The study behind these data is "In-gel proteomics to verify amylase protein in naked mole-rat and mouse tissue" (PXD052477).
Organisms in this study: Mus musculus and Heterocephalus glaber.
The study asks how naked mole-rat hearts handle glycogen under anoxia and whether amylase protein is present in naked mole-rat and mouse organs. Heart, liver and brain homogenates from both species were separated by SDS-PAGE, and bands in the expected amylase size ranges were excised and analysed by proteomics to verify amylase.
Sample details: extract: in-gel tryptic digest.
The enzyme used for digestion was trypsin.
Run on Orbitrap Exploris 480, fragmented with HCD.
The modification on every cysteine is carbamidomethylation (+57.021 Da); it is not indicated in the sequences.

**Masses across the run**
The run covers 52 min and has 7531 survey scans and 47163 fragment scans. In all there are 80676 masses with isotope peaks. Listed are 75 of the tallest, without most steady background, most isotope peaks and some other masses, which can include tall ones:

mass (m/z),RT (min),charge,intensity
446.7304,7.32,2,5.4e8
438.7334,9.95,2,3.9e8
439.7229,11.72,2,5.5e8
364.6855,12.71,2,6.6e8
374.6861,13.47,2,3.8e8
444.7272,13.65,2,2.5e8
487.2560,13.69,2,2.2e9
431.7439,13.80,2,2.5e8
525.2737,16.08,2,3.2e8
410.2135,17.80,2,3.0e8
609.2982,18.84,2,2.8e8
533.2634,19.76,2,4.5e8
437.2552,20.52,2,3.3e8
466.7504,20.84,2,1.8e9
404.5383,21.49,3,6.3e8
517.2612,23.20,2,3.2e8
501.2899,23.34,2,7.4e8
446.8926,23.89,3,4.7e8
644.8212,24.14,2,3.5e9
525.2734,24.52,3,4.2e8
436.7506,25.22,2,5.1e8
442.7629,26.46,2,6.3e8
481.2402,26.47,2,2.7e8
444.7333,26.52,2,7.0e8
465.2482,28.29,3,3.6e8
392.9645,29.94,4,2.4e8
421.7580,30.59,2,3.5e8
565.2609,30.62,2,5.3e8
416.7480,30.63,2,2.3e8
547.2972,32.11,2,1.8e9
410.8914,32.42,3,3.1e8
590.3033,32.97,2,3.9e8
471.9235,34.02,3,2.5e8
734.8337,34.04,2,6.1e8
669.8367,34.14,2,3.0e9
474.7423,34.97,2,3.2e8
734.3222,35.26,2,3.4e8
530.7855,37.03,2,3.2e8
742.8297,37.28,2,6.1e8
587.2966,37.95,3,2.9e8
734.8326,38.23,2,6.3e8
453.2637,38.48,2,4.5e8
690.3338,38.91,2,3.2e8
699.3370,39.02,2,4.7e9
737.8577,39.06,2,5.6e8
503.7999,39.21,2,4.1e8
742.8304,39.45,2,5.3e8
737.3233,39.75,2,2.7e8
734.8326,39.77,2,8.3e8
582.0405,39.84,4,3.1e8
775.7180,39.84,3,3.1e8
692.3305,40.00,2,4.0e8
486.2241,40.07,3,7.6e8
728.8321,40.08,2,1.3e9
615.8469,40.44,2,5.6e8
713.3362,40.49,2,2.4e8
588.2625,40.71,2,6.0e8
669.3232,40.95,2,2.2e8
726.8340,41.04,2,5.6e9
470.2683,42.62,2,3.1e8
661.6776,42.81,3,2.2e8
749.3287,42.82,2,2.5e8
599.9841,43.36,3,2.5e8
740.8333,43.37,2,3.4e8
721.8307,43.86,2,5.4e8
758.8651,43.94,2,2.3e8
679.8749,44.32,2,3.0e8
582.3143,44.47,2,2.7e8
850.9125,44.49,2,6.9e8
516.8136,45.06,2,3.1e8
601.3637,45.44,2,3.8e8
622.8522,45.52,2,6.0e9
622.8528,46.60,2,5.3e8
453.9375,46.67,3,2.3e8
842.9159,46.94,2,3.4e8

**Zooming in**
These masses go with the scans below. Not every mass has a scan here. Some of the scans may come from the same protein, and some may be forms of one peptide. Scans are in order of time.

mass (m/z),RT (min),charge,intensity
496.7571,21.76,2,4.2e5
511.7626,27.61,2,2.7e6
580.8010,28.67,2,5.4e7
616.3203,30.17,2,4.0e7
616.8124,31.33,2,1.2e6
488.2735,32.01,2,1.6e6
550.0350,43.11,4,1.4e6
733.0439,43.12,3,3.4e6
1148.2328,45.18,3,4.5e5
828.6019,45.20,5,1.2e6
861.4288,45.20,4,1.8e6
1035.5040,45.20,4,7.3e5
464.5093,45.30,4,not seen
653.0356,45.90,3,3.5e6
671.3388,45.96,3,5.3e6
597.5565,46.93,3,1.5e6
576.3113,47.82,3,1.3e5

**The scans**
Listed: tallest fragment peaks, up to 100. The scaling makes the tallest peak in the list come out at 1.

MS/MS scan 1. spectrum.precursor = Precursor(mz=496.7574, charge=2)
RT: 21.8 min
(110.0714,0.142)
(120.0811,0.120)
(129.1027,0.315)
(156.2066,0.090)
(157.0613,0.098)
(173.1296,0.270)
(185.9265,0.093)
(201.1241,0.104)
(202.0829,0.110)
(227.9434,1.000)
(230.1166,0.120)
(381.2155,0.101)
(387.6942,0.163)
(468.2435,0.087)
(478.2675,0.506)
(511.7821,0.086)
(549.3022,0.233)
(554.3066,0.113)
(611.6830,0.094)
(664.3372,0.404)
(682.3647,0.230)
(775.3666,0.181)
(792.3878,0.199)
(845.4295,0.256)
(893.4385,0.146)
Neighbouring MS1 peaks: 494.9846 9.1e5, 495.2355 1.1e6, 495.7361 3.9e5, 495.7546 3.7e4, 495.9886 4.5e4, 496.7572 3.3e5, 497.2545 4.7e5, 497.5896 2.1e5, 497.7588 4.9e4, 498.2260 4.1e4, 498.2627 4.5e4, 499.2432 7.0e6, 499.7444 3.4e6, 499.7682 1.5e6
Top candidate: VTQDAPSFK
Confidence: high
From: Thioredoxin-dependent peroxide reductase, mitochondrial (Prdx3, A0AAX6NX32, Heterocephalus glaber)
Peak assignments: 381.22: y_3; 478.27: y_4; 549.30: y_5; 664.34: y_6; 792.39: y_7; 893.44: y_8; 201.12: b_2; 129.10: y_1-H2O; 775.37: y_7-NH3; 387.69: y_7-H2O 2+; 173.13: a_2; 230.12: int(TQ); 120.08: immonium F

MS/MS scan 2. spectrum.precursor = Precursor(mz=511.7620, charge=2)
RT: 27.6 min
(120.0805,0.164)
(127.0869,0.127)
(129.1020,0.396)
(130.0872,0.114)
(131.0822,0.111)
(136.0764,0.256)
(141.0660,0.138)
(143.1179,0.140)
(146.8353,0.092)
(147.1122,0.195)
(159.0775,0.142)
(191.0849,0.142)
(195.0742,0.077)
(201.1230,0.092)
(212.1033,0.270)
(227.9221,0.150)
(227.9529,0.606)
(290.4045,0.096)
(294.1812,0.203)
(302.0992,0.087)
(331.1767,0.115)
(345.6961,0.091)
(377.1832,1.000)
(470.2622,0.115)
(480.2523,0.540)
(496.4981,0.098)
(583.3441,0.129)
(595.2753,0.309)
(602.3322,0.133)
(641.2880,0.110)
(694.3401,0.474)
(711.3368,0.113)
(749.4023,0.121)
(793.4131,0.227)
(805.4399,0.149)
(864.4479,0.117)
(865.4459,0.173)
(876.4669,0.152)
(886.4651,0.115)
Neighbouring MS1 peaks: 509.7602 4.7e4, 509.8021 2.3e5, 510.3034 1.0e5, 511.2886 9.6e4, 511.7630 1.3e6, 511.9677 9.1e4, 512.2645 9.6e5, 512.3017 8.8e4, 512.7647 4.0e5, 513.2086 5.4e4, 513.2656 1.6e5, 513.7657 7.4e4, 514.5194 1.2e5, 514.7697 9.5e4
Top candidate: GTAVVDGEFK
Confidence: high
From: Thioredoxin-dependent peroxide reductase, mitochondrial (Prdx3, A0AAX6NX32, Heterocephalus glaber)
Peak assignments: 147.11: y_1; 294.18: y_2; 480.25: y_4; 595.28: y_5; 694.34: y_6; 793.41: y_7; 864.45: y_8; 159.08: b_2; 129.10: y_1-H2O; 130.09: y_1-NH3; 141.07: b_2-H2O; 212.10: b_3-H2O; 711.34: b_8-H2O; 131.08: a_2; 302.10: int(DGE); 120.08: immonium F

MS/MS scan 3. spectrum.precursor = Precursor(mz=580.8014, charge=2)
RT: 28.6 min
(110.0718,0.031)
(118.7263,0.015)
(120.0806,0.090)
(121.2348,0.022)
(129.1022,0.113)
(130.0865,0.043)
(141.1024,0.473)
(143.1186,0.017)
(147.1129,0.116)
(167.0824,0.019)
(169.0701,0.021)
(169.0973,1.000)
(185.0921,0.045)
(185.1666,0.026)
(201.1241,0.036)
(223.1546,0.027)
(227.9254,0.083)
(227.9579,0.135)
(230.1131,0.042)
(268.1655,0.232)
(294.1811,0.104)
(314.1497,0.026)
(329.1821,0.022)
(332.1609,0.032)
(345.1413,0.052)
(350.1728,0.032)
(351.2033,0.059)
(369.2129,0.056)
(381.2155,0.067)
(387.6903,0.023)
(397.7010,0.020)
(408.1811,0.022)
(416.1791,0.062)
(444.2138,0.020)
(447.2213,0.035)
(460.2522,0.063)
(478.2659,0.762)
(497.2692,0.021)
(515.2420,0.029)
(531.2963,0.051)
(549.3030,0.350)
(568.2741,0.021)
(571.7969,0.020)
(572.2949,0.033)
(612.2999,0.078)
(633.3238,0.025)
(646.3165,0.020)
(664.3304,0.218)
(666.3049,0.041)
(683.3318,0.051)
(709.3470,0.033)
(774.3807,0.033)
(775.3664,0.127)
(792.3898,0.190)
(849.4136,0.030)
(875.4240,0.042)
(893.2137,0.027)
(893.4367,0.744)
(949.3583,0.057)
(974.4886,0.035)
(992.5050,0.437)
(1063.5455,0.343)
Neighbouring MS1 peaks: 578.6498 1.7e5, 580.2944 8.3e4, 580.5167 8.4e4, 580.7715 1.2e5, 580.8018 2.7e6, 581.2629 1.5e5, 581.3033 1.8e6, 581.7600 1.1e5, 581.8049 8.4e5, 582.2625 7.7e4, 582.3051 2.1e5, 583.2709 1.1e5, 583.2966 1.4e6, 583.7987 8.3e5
Relative to scan 1, the neutral mass is about 168.09 Da heavier. Recurring here: that scan's y_3, y_4, y_5, y_6, y_7 and y_8. Shifted by that mass: that scan's b_2 to 369.21 (b_4 here).
Top candidate: PAVTQDAPSFK
Confidence: high
From: Thioredoxin-dependent peroxide reductase, mitochondrial (Prdx3, A0AAX6NX32, Heterocephalus glaber)
Peak assignments: 147.11: y_1; 294.18: y_2; 381.22: y_3; 478.27: y_4; 549.30: y_5; 664.33: y_6; 792.39: y_7; 893.44: y_8; 447.22: y_8 2+; 992.51: y_9; 1063.55: y_10; 169.10: b_2; 268.17: b_3; 369.21: b_4; 497.27: b_5; 612.30: b_6; 683.33: b_7; 129.10: y_1-H2O; 130.09: y_1-NH3; 460.25: y_4-H2O; 531.30: y_5-H2O; 646.32: y_6-H2O; 774.38: y_7-H2O; 775.37: y_7-NH3; 387.69: y_7-H2O 2+; 875.42: y_8-H2O; 974.49: y_9-H2O; 351.20: b_4-H2O; 666.30: b_7-NH3; 849.41: b_9-H2O; 141.10: a_2; 571.80: precursor-H2O 2+; 167.08: int(PS-H2O); 185.09: int(PS); 201.12: int(VT); 230.11: int(TQ); 314.15: int(PSF-H2O); 329.18: int(VTQ); 332.16: int(PSF); 345.14: int(TQD); 416.18: int(TQDA); 120.08: immonium F

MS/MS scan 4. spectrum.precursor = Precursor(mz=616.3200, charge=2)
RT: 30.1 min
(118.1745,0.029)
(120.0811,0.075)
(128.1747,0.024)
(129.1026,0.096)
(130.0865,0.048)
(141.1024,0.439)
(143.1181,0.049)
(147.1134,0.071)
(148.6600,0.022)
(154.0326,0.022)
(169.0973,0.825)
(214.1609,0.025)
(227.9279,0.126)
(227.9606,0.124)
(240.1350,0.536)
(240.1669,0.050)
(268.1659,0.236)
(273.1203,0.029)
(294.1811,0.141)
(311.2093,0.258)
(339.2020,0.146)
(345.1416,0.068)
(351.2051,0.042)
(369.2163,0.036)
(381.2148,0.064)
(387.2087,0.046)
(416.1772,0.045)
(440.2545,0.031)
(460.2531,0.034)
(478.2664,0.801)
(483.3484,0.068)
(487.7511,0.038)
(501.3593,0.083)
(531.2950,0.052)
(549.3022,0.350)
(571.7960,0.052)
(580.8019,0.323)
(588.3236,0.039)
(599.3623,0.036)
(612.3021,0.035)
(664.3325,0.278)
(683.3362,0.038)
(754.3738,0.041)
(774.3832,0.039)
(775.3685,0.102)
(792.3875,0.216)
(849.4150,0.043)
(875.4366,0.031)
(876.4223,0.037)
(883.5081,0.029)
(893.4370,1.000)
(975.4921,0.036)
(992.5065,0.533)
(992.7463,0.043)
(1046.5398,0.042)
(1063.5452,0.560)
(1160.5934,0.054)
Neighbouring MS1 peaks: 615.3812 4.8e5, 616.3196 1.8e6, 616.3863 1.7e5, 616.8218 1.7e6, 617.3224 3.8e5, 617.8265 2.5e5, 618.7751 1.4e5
Relative to scan 3, this peptide measures about 71.04 Da heavier. The peaks in common include scan 3's y_3, y_4, y_5, y_6, y_7, y_8, y_9 and y_10. Moved by the same mass: scan 3's b_2 to 240.14 (b_3 here), b_3 to 339.20 (b_4 here), b_4 to 440.25 (b_5 here), b_6 to 683.34 (b_7 here), b_7 to 754.37 (b_8 here).
Top candidate: APAVTQDAPSFK
Confidence: high
From: Thioredoxin-dependent peroxide reductase, mitochondrial (Prdx3, A0AAX6NX32, Heterocephalus glaber)
Peak assignments: 147.11: y_1; 294.18: y_2; 381.21: y_3; 478.27: y_4; 549.30: y_5; 664.33: y_6; 792.39: y_7; 893.44: y_8; 992.51: y_9; 1063.55: y_10; 1160.59: y_11; 580.80: y_11 2+; 169.10: b_2; 240.14: b_3; 339.20: b_4; 440.25: b_5; 683.34: b_7; 754.37: b_8; 129.10: y_1-H2O; 130.09: y_1-NH3; 460.25: y_4-H2O; 531.30: y_5-H2O; 774.38: y_7-H2O; 775.37: y_7-NH3; 875.44: y_8-H2O; 876.42: y_8-NH3; 975.49: y_9-NH3; 487.75: y_9-H2O 2+; 571.80: y_11-H2O 2+; 141.10: a_2; 311.21: a_4; 268.17: int(PAV); 345.14: int(TQD); 369.22: int(PAVT); 416.18: int(TQDA); 612.30: int(PAVTQD); 120.08: immonium F

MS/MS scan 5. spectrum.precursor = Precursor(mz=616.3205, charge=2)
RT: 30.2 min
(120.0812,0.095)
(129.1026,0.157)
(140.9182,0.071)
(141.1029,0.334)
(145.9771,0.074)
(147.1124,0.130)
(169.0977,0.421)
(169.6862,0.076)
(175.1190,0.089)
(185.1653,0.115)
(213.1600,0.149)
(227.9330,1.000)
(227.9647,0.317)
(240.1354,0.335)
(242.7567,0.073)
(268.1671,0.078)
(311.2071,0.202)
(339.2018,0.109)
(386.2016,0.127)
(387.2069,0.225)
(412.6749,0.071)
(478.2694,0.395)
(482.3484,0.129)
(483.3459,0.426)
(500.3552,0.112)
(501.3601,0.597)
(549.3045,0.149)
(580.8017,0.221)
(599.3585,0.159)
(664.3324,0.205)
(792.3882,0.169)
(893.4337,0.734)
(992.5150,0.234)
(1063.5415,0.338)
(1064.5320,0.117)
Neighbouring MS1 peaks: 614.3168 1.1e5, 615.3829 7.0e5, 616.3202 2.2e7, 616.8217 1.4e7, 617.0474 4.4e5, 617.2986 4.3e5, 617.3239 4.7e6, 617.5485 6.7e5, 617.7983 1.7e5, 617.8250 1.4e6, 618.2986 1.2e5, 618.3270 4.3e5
Same precursor as scan 4 and at about the same time. Recurring here: that scan's y_4, y_5, y_6, y_7, y_8, y_9, y_10 and y_11 2+.
Top candidate: APAVTQDAPSFK
Confidence: high
From: Thioredoxin-dependent peroxide reductase, mitochondrial (Prdx3, A0AAX6NX32, Heterocephalus glaber)
Peak assignments: 147.11: y_1; 478.27: y_4; 549.30: y_5; 664.33: y_6; 792.39: y_7; 893.43: y_8; 992.52: y_9; 1063.54: y_10; 580.80: y_11 2+; 169.10: b_2; 240.14: b_3; 339.20: b_4; 129.10: y_1-H2O; 141.10: a_2; 311.21: a_4; 268.17: int(PAV); 120.08: immonium F

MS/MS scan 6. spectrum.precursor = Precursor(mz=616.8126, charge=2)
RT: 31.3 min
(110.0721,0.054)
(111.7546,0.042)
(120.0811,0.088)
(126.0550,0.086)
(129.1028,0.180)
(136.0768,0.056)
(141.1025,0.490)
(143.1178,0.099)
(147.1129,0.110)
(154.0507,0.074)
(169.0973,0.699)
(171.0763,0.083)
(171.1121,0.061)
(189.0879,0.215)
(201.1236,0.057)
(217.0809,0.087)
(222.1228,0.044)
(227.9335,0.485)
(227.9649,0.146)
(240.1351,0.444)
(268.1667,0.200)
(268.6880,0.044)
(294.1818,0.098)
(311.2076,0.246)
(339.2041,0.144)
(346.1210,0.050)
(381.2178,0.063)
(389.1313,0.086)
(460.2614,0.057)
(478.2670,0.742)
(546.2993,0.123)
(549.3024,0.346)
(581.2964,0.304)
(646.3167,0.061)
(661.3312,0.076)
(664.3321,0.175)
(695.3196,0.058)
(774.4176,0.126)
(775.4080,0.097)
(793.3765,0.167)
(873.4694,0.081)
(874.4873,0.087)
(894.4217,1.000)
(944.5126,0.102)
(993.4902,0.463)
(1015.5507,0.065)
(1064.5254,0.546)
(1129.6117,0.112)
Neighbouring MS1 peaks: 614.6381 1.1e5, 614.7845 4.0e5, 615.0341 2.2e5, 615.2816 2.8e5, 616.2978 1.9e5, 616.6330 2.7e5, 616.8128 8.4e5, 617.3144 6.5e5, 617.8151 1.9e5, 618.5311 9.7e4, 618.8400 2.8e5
Relative to scan 5, the neutral mass is about 0.98 Da heavier. Recurring here: that scan's b_2, b_3, b_4, y_1, y_4, y_5 and y_6. Moved by the same mass, divided by the ion's charge: that scan's y_7 to 793.38, y_8 to 894.42, y_9 to 993.49, y_10 to 1064.53, y_11 2+ to 581.30.
Top candidate: APAVTQ[+0.9840]DAPSFK
Confidence: high
From: Thioredoxin-dependent peroxide reductase, mitochondrial (Prdx3, A0AAX6NX32, Heterocephalus glaber)
Peak assignments: 147.11: y_1; 294.18: y_2; 381.22: y_3; 478.27: y_4; 549.30: y_5; 664.33: y_6; 793.38: y_7; 894.42: y_8; 993.49: y_9; 1064.53: y_10; 581.30: y_11 2+; 169.10: b_2; 240.14: b_3; 339.20: b_4; 129.10: y_1-H2O; 460.26: y_4-H2O; 646.32: y_6-H2O; 222.12: b_3-H2O; 141.10: a_2; 311.21: a_4; 143.12: int(AV-CO); 171.11: int(AV); 201.12: int(VT); 268.17: int(PAV); 120.08: immonium F

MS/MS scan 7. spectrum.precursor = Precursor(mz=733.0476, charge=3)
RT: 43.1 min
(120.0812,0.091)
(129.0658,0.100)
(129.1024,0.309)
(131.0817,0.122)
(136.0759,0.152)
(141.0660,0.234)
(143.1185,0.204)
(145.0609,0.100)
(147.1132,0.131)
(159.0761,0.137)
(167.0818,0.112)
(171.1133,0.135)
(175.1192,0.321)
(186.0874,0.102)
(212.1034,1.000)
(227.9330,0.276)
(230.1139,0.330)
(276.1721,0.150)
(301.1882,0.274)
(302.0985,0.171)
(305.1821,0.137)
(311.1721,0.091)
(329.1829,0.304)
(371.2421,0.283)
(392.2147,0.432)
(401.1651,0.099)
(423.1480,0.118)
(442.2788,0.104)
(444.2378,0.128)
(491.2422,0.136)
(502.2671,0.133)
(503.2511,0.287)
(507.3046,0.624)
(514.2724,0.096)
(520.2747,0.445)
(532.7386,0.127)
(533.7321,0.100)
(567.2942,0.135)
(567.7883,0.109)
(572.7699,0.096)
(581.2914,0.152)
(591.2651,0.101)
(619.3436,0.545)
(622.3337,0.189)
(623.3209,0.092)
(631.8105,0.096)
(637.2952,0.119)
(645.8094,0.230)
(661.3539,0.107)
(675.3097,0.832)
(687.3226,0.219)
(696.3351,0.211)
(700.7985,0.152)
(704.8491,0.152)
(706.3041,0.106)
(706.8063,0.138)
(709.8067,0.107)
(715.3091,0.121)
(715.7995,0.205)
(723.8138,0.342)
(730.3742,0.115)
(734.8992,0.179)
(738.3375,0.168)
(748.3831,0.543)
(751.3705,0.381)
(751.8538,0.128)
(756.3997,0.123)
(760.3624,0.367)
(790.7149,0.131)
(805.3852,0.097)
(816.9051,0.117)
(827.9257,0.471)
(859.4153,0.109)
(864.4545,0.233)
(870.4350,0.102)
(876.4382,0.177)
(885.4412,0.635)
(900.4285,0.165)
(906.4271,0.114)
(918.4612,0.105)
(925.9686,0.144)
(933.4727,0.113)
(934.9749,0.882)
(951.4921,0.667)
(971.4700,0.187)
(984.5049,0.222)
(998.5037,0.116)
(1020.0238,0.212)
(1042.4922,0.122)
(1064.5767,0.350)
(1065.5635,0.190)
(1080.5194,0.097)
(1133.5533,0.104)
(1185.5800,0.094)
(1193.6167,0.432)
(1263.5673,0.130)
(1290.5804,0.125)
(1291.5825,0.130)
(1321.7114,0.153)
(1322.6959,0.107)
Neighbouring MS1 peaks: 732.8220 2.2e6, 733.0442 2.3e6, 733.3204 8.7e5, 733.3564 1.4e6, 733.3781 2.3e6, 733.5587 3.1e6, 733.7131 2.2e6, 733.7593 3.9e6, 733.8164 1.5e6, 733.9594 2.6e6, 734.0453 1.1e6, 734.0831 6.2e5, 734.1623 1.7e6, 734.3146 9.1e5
Top candidate: GTAVVDGEFKELSLEDFRGK
Confidence: high
From: Thioredoxin-dependent peroxide reductase, mitochondrial (Prdx3, A0AAX6NX32, Heterocephalus glaber)
Peak assignments: 147.11: y_1; 507.30: y_4; 622.33: y_5; 751.37: y_6; 864.45: y_7; 951.49: y_8; 1064.58: y_9; 1193.62: y_10; 1321.71: y_11; 661.35: y_11 2+; 734.90: y_12 2+; 827.93: y_14 2+; 885.44: y_15 2+; 934.97: y_16 2+; 984.50: y_17 2+; 1020.02: y_18 2+; 159.08: b_2; 230.11: b_3; 329.18: b_4; 1133.55: b_11; 129.10: y_1-H2O; 933.47: y_8-H2O; 876.44: y_15-H2O 2+; 925.97: y_16-H2O 2+; 141.07: b_2-H2O; 212.10: b_3-H2O; 311.17: b_4-H2O; 131.08: a_2; 301.19: a_4; 143.12: int(AV-CO); 171.11: int(AV); 276.17: int(FK); 302.10: int(DGE); 401.17: int(VDGE); 120.08: immonium F

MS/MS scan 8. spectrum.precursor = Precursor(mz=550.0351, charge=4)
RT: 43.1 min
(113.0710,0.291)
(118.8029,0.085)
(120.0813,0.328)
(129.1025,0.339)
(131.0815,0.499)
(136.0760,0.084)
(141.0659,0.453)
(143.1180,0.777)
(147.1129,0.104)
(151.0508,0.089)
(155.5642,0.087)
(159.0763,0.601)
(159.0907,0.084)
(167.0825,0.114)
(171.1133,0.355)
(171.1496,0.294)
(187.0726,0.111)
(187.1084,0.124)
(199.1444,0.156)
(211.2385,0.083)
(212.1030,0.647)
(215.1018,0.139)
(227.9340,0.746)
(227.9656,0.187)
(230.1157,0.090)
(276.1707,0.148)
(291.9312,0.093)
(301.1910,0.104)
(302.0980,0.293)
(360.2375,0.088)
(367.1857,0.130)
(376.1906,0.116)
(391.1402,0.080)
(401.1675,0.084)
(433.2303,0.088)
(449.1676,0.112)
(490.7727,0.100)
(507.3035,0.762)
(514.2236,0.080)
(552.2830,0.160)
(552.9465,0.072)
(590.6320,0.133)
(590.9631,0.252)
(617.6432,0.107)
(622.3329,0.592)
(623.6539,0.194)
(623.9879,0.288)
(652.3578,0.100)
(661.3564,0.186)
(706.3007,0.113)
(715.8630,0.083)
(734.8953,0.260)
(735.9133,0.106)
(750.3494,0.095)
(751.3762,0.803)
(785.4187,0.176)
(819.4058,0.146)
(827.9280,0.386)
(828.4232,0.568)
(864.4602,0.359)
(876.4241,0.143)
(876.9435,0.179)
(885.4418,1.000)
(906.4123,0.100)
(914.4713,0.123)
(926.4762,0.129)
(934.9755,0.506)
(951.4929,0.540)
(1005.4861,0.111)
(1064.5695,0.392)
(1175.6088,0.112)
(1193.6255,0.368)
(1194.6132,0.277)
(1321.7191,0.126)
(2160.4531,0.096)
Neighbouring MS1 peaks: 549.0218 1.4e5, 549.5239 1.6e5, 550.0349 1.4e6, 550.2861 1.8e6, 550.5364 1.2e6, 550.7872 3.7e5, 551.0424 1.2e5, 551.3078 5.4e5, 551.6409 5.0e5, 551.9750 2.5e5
Same neutral mass as scan 7, at another charge and at about the same time. Shared peaks include that scan's y_9, y_10, y_11, y_11 2+, y_12 2+, y_14 2+, y_15 2+ and y_16 2+.
Top candidate: GTAVVDGEFKELSLEDFRGK
Confidence: high
From: Thioredoxin-dependent peroxide reductase, mitochondrial (Prdx3, A0AAX6NX32, Heterocephalus glaber)
Peak assignments: 147.11: y_1; 360.24: y_3; 507.30: y_4; 622.33: y_5; 751.38: y_6; 376.19: y_6 2+; 864.46: y_7; 951.49: y_8; 1064.57: y_9; 1193.63: y_10; 1321.72: y_11; 661.36: y_11 2+; 734.90: y_12 2+; 827.93: y_14 2+; 552.28: y_14 3+; 885.44: y_15 2+; 590.63: y_15 3+; 934.98: y_16 2+; 623.65: y_16 3+; 159.08: b_2; 230.12: b_3; 876.42: b_9; 129.10: y_1-H2O; 187.11: y_2-NH3; 367.19: y_6-H2O 2+; 1175.61: y_10-H2O; 652.36: y_11-H2O 2+; 819.41: y_14-NH3 2+; 926.48: y_16-NH3 2+; 141.07: b_2-H2O; 212.10: b_3-H2O; 131.08: a_2; 143.12: int(AV-CO); 171.11: int(AV); 171.15: int(VV-CO); 187.07: int(GE); 199.14: int(VV); 215.10: int(VD); 276.17: int(FK); 302.10: int(DGE); 401.17: int(VDGE); 449.17: int(DGEF); 120.08: immonium F; 590.96: y_15 3+ isotope; 623.99: y_16 3+ isotope; 828.42: y_14 2+ isotope

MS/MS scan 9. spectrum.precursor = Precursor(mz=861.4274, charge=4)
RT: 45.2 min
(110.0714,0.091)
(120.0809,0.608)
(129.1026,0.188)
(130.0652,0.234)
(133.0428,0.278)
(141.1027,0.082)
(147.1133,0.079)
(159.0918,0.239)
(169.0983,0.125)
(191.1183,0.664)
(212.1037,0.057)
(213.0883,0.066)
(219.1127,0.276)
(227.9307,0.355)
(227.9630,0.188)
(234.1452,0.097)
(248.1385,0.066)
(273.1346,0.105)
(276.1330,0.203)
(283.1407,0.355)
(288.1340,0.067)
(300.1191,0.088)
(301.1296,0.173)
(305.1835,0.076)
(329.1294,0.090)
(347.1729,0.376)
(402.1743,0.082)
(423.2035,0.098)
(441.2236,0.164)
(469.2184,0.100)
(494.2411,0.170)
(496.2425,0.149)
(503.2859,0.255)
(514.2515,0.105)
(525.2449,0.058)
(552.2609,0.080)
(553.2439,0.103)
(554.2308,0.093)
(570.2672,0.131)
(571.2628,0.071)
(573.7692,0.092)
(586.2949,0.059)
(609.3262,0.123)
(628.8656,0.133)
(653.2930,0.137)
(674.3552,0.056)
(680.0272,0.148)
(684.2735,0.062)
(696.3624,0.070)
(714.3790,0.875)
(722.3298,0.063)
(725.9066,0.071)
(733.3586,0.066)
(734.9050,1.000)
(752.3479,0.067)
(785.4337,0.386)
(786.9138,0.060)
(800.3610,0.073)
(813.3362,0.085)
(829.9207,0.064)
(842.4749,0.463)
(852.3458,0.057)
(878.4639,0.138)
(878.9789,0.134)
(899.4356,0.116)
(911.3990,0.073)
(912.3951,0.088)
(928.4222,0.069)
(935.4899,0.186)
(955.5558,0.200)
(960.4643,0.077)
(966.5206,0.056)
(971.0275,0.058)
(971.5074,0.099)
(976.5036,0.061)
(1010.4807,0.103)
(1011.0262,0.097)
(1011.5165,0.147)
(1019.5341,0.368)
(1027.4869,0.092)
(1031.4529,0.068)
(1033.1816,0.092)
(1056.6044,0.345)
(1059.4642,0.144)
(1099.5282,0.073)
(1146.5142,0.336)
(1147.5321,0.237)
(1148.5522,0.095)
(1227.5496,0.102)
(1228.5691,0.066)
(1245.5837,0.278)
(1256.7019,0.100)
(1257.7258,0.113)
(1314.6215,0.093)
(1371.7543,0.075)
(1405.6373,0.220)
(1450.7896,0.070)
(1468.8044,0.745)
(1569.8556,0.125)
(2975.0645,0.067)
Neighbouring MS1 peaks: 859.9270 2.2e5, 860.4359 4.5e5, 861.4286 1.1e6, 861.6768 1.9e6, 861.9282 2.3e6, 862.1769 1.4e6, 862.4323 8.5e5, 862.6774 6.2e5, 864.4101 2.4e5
Top candidate: AFQFVETHGEVCPANWTPDSLTIKPNPTASK
Confidence: high
From: Thioredoxin-dependent peroxide reductase, mitochondrial (Prdx3, A0AAX6NX32, Heterocephalus glaber)
Peak assignments: 147.11: y_1; 234.15: y_2; 305.18: y_3; 503.29: y_5; 714.38: y_7; 842.47: y_8; 955.56: y_9; 1056.60: y_10; 628.87: y_12 2+; 1371.75: y_13; 1468.80: y_14; 734.91: y_14 2+; 1569.86: y_15; 785.43: y_15 2+; 878.46: y_16 2+; 935.49: y_17 2+; 1019.53: y_19 2+; 680.03: y_19 3+; 733.36: y_20 3+; 219.11: b_2; 347.17: b_3; 494.24: b_4; 960.46: b_8; 1146.51: b_10; 573.77: b_10 2+; 1245.58: b_11; 1405.64: b_12; 129.10: y_1-H2O; 696.36: y_7-H2O; 1450.79: y_14-H2O; 725.91: y_14-H2O 2+; 1011.03: y_19-NH3 2+; 1228.57: b_11-NH3; 928.42: b_16-H2O 2+; 191.12: a_2; 141.10: int(PA-CO); 169.10: int(PA); 212.10: int(PN); 213.09: int(PD); 248.14: int(FQ-CO); 273.13: int(NW-CO); 276.13: int(FQ); 283.14: int(PAN); 288.13: int(WT); 300.12: int(PDS); 301.13: int(NW); 329.13: int(CPA); 423.20: int(FQF); 469.22: int(PANW); 514.25: int(PDSLT); 570.27: int(PANWT); 110.07: immonium H; 120.08: immonium F; 133.04: immonium C(cam); 159.09: immonium W

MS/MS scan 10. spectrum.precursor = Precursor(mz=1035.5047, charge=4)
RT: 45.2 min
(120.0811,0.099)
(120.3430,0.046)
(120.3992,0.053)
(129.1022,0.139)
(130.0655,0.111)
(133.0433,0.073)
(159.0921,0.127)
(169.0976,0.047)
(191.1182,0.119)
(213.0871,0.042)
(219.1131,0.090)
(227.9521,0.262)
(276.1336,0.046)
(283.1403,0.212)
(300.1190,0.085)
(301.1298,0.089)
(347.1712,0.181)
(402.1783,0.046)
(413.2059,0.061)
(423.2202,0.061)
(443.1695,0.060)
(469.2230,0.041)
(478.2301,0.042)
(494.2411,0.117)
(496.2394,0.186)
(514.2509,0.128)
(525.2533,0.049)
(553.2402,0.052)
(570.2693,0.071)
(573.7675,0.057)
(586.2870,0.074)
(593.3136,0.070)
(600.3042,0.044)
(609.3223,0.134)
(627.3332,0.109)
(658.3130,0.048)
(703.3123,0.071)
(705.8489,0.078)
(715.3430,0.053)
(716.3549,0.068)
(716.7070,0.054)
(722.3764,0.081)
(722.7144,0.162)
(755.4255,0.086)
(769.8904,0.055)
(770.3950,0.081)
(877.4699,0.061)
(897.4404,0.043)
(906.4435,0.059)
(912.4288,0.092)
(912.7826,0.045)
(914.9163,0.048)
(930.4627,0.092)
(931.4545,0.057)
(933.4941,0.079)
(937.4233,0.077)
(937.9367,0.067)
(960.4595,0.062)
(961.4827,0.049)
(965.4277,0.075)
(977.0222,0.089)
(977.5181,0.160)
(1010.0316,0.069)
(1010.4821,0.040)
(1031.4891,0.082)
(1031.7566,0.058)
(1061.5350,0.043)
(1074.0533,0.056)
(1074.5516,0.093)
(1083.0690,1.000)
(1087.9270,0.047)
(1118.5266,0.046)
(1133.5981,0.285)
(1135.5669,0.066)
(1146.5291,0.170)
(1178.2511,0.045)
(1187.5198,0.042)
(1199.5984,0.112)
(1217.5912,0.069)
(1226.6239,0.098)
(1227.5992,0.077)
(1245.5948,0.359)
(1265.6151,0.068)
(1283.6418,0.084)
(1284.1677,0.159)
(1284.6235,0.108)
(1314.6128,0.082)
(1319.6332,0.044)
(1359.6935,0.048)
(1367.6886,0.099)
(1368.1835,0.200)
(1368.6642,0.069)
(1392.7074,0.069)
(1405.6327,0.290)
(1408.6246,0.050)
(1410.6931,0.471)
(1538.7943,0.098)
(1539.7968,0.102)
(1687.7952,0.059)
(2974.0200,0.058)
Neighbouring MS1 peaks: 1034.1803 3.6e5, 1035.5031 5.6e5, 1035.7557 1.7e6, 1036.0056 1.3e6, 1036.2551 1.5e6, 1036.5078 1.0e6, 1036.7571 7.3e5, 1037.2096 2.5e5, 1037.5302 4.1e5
Compared with scan 9, this peptide measures about 696.31 Da heavier. Recurring here: scan 9's b_2, b_3, b_4, b_8, b_10, b_10 2+, b_11 and b_12. Shifted by that mass, divided by the ion's charge: scan 9's y_2 to 930.46 (y_7 here), y_5 to 1199.60 (y_10 here), y_7 to 1410.69 (y_12 here), y_8 to 1538.79 (y_13 here), y_12 2+ to 977.02 (y_17 2+ here).
Top candidate: AFQFVETHGEVCPANWTPDSLTIKPNPTASKEYFEK
Confidence: high
From: Thioredoxin-dependent peroxide reductase, mitochondrial (Prdx3, A0AAX6NX32, Heterocephalus glaber)
Peak assignments: 423.22: y_3; 586.29: y_4; 715.34: y_5; 930.46: y_7; 1199.60: y_10; 600.30: y_10 2+; 1410.69: y_12; 705.85: y_12 2+; 1538.79: y_13; 769.89: y_13 2+; 933.49: y_16 2+; 977.02: y_17 2+; 1083.07: y_19 2+; 722.38: y_19 3+; 1133.60: y_20 2+; 1226.62: y_21 2+; 1283.64: y_22 2+; 1367.69: y_24 2+; 219.11: b_2; 347.17: b_3; 494.24: b_4; 593.31: b_5; 960.46: b_8; 1146.53: b_10; 573.77: b_10 2+; 1245.59: b_11; 1405.63: b_12; 703.31: b_12 2+; 937.42: b_16 2+; 129.10: y_1-H2O; 130.07: y_2-NH3 2+; 413.21: y_6-H2O 2+; 1074.05: y_19-H2O 2+; 1074.55: y_19-NH3 2+; 1227.60: b_11-H2O; 191.12: a_2; 1118.53: a_10; 1217.59: a_11; 169.10: int(PA); 213.09: int(PD); 276.13: int(FQ); 283.14: int(PAN); 300.12: int(PDS); 301.13: int(NW); 402.18: int(NWT); 443.17: int(CPAN); 469.22: int(PANW); 514.25: int(PDSLT); 570.27: int(PANWT); 627.33: int(PDSLTI); 120.08: immonium F; 133.04: immonium C(cam); 159.09: immonium W; 722.71: y_19 3+ isotope; 770.40: y_13 2+ isotope; 977.52: y_17 2+ isotope; 1368.18: y_24 2+ isotope; 1539.80: y_13 isotope

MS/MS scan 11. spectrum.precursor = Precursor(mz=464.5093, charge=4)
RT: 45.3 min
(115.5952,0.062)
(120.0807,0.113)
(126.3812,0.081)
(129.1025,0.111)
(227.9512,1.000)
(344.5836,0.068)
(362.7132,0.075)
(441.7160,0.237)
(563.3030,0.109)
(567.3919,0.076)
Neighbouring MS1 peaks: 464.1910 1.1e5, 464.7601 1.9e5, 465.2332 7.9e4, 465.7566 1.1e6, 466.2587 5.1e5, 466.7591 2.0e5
Top candidate: KSGGLGHMNIALLSDLTK
Confidence: low
From: Thioredoxin-dependent peroxide reductase, mitochondrial (Prdx3, A0AAX6NX32, Heterocephalus glaber), if the peptide is right
Peak assignments: 563.30: y_5; 441.72: b_9 2+; 129.10: y_1-H2O

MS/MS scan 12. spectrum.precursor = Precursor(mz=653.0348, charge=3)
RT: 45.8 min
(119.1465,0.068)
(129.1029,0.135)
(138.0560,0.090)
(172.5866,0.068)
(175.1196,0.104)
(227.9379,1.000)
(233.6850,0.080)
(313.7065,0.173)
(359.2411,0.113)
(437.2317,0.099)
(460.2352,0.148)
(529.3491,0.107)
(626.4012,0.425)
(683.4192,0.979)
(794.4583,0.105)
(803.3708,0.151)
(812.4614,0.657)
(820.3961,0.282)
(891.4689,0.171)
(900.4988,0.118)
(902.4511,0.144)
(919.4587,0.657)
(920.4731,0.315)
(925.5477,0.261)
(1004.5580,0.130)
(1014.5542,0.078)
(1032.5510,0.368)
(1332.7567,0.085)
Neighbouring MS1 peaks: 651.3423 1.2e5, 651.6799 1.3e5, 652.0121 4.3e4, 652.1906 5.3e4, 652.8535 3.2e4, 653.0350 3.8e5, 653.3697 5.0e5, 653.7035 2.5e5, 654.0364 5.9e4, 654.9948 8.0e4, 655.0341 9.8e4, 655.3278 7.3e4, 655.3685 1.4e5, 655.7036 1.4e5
Top candidate: QISRDYGVLLEGPGIALR
Confidence: high
From: Thioredoxin-dependent peroxide reductase, mitochondrial (Prdx3, A0AAX6NX32, Heterocephalus glaber)
Peak assignments: 175.12: y_1; 359.24: y_3; 529.35: y_5; 626.40: y_6; 313.71: y_6 2+; 683.42: y_7; 812.46: y_8; 925.55: y_9; 820.40: b_7; 919.46: b_8; 460.24: b_8 2+; 1032.55: b_9; 794.46: y_8-H2O; 803.37: b_7-NH3; 902.45: b_8-NH3; 891.47: a_8; 1004.56: a_9

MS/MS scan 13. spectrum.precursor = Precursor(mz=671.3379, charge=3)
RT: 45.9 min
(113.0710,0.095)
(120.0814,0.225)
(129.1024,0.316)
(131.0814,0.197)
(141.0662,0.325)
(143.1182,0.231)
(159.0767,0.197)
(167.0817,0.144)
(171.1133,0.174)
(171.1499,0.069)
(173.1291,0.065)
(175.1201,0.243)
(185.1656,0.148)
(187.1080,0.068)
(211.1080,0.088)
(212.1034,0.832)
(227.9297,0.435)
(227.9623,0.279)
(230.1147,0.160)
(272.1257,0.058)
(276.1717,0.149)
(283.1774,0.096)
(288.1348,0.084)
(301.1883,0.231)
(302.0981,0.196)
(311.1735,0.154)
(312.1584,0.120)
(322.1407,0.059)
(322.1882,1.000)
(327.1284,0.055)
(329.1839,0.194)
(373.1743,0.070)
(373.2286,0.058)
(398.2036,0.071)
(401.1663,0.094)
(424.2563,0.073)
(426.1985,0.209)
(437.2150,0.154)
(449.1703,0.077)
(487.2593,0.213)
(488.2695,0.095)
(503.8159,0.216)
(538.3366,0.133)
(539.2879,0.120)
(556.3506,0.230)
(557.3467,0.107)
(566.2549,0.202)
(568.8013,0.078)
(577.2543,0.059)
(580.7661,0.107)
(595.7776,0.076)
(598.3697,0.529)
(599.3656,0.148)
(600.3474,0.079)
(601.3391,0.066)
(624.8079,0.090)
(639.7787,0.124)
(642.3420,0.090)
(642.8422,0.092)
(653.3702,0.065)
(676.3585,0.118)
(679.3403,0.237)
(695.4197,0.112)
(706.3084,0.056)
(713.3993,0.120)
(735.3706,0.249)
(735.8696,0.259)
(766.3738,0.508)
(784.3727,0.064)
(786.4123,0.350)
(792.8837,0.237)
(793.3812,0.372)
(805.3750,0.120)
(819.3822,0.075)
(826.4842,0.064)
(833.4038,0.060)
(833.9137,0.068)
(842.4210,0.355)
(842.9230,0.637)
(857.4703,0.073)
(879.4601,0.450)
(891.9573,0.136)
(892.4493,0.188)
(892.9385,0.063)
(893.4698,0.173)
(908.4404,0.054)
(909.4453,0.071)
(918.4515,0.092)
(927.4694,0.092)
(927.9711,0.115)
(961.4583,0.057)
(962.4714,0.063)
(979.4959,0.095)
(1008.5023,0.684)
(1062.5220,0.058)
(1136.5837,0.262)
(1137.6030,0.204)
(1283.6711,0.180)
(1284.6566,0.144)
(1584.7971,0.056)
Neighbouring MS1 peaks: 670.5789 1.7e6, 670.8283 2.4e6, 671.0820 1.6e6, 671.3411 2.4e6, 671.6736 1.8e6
Compared with scan 8, this peptide measures about 185.12 Da lighter. The peaks in common include scan 8's b_2 and b_3. Shifted by that mass: scan 8's y_3 to 175.12 (y_1 here), y_4 to 322.19 (y_2 here), y_5 to 437.22 (y_3 here), y_6 to 566.25 (y_4 here), y_7 to 679.34 (y_5 here).
Top candidate: GTAVVDGEFKELSLEDFR
Confidence: high
From: Thioredoxin-dependent peroxide reductase, mitochondrial (Prdx3, A0AAX6NX32, Heterocephalus glaber)
Peak assignments: 175.12: y_1; 322.19: y_2; 437.22: y_3; 566.25: y_4; 679.34: y_5; 766.37: y_6; 879.46: y_7; 1008.50: y_8; 1136.58: y_9; 568.80: y_9 2+; 1283.67: y_10; 642.34: y_10 2+; 735.37: y_12 2+; 792.88: y_13 2+; 842.42: y_14 2+; 891.96: y_15 2+; 927.47: y_16 2+; 159.08: b_2; 230.11: b_3; 329.18: b_4; 784.37: y_13-NH3 2+; 833.40: y_14-H2O 2+; 833.91: y_14-NH3 2+; 918.45: y_16-H2O 2+; 141.07: b_2-H2O; 212.10: b_3-H2O; 311.17: b_4-H2O; 131.08: a_2; 301.19: a_4; 143.12: int(AV-CO); 171.11: int(AV); 272.13: int(VDG); 276.17: int(FK); 302.10: int(DGE); 401.17: int(VDGE); 449.17: int(DGEF); 120.08: immonium F; 642.84: y_10 2+ isotope; 735.87: y_12 2+ isotope; 793.38: y_13 2+ isotope; 842.92: y_14 2+ isotope; 927.97: y_16 2+ isotope

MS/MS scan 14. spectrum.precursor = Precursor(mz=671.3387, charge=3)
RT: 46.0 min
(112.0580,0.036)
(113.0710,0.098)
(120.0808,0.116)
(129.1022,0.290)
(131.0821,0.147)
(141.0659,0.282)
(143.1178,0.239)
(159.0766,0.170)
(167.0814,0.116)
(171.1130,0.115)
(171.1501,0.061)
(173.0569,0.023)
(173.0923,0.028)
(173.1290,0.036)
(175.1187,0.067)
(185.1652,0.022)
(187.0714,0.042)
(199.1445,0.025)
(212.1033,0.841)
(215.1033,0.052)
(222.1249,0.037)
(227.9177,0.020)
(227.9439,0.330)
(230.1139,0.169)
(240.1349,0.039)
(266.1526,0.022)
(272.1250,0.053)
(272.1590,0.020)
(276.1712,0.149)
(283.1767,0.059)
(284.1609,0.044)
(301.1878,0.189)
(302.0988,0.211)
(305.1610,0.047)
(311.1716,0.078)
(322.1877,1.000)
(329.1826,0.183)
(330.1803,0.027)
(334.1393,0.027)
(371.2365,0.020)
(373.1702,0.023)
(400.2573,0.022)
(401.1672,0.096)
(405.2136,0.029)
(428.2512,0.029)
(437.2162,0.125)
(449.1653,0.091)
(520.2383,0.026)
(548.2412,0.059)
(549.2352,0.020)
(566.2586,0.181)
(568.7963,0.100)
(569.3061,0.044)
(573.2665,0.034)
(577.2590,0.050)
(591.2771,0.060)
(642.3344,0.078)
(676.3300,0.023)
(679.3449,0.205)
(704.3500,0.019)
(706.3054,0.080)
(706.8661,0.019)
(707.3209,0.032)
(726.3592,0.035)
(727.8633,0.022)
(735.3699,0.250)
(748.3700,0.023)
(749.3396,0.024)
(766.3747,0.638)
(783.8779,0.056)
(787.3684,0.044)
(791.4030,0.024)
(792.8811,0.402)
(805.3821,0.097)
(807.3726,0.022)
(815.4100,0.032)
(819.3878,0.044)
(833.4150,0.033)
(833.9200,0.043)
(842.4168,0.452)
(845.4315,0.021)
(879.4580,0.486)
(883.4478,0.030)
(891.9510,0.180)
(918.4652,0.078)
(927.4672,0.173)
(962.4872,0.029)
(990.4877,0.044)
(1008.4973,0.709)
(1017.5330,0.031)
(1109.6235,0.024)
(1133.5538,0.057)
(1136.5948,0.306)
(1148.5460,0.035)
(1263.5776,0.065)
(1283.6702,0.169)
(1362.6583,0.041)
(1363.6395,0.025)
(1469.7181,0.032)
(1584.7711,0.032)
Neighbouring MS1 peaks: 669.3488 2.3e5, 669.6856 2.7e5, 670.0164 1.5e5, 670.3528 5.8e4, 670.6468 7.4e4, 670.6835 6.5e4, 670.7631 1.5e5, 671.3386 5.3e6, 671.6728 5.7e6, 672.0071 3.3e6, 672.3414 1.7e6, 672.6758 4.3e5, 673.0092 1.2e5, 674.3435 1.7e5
Same precursor as scan 13 and at about the same time. Shared peaks include that scan's y_9 2+, y_10, y_10 2+, y_12 2+, y_13 2+, y_14 2+, y_15 2+ and y_16 2+.
Top candidate: GTAVVDGEFKELSLEDFR
Confidence: high
From: Thioredoxin-dependent peroxide reductase, mitochondrial (Prdx3, A0AAX6NX32, Heterocephalus glaber)
Peak assignments: 175.12: y_1; 322.19: y_2; 437.22: y_3; 566.26: y_4; 679.34: y_5; 766.37: y_6; 879.46: y_7; 1008.50: y_8; 1136.59: y_9; 568.80: y_9 2+; 1283.67: y_10; 642.33: y_10 2+; 706.87: y_11 2+; 1469.72: y_12; 735.37: y_12 2+; 1584.77: y_13; 792.88: y_13 2+; 842.42: y_14 2+; 891.95: y_15 2+; 927.47: y_16 2+; 159.08: b_2; 230.11: b_3; 329.18: b_4; 428.25: b_5; 1133.55: b_11; 305.16: y_2-NH3; 548.24: y_4-H2O; 549.24: y_4-NH3; 748.37: y_6-H2O; 749.34: y_6-NH3; 990.49: y_8-H2O; 726.36: y_12-H2O 2+; 783.88: y_13-H2O 2+; 833.42: y_14-H2O 2+; 883.45: y_15-NH3 2+; 918.47: y_16-H2O 2+; 141.07: b_2-H2O; 212.10: b_3-H2O; 311.17: b_4-H2O; 131.08: a_2; 301.19: a_4; 400.26: a_5; 143.12: int(AV-CO); 171.11: int(AV); 171.15: int(VV-CO); 173.06: int(DG); 173.09: int(TA); 187.07: int(GE); 199.14: int(VV); 215.10: int(VD); 272.13: int(VDG); 272.16: int(TAV); 276.17: int(FK); 302.10: int(DGE); 334.14: int(GEF); 401.17: int(VDGE); 405.21: int(EFK); 449.17: int(DGEF); 120.08: immonium F; 833.92: y_14-H2O 2+ isotope

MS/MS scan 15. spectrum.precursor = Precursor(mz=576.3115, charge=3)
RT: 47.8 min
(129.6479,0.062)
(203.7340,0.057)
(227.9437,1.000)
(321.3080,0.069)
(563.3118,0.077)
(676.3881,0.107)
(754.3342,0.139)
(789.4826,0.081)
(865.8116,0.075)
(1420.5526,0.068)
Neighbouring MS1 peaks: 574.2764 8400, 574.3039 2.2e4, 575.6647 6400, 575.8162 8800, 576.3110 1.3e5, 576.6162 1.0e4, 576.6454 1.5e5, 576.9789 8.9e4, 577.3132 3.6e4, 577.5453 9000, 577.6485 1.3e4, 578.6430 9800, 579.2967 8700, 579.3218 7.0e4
Top candidate: SGGLGHMNIALLSDLTK
Confidence: fairly high
From: Thioredoxin-dependent peroxide reductase, mitochondrial (Prdx3, A0AAX6NX32, Heterocephalus glaber)
Peak assignments: 563.31: y_5; 676.39: y_6; 789.48: y_7; 754.33: b_8

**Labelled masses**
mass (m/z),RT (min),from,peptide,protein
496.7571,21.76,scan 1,VTQDAPSFK,Prdx3
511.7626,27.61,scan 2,GTAVVDGEFK,Prdx3
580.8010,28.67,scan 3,PAVTQDAPSFK,Prdx3
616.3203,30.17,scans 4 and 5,APAVTQDAPSFK,Prdx3
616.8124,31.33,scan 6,APAVTQ[+0.9840]DAPSFK,Prdx3
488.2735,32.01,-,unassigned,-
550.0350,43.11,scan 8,GTAVVDGEFKELSLEDFRGK,Prdx3
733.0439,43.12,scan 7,GTAVVDGEFKELSLEDFRGK,Prdx3
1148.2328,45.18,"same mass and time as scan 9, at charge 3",AFQFVETHGEVCPANWTPDSLTIKPNPTASK,Prdx3
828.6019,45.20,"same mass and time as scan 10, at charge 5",AFQFVETHGEVCPANWTPDSLTIKPNPTASKEYFEK,Prdx3
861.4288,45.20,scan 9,AFQFVETHGEVCPANWTPDSLTIKPNPTASK,Prdx3
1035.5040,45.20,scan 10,AFQFVETHGEVCPANWTPDSLTIKPNPTASKEYFEK,Prdx3
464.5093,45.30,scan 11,KSGGLGHMNIALLSDLTK (uncertain),"Prdx3, if the peptide is right"
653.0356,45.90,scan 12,QISRDYGVLLEGPGIALR,Prdx3
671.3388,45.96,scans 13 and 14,GTAVVDGEFKELSLEDFR,Prdx3
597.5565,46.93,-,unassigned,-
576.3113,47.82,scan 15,SGGLGHMNIALLSDLTK,Prdx3

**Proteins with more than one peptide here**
- Scans 1, 2, 3, 4, 5, 6, 7, 8, 9, 10, 12, 13, 14 and 15: 10 peptides of Thioredoxin-dependent peroxide reductase, mitochondrial (Prdx3, A0AAX6NX32, Heterocephalus glaber). These scans cover residues 63-94, 151-185 and 219-254 of its 257 residues. Scan 11 may belong here too.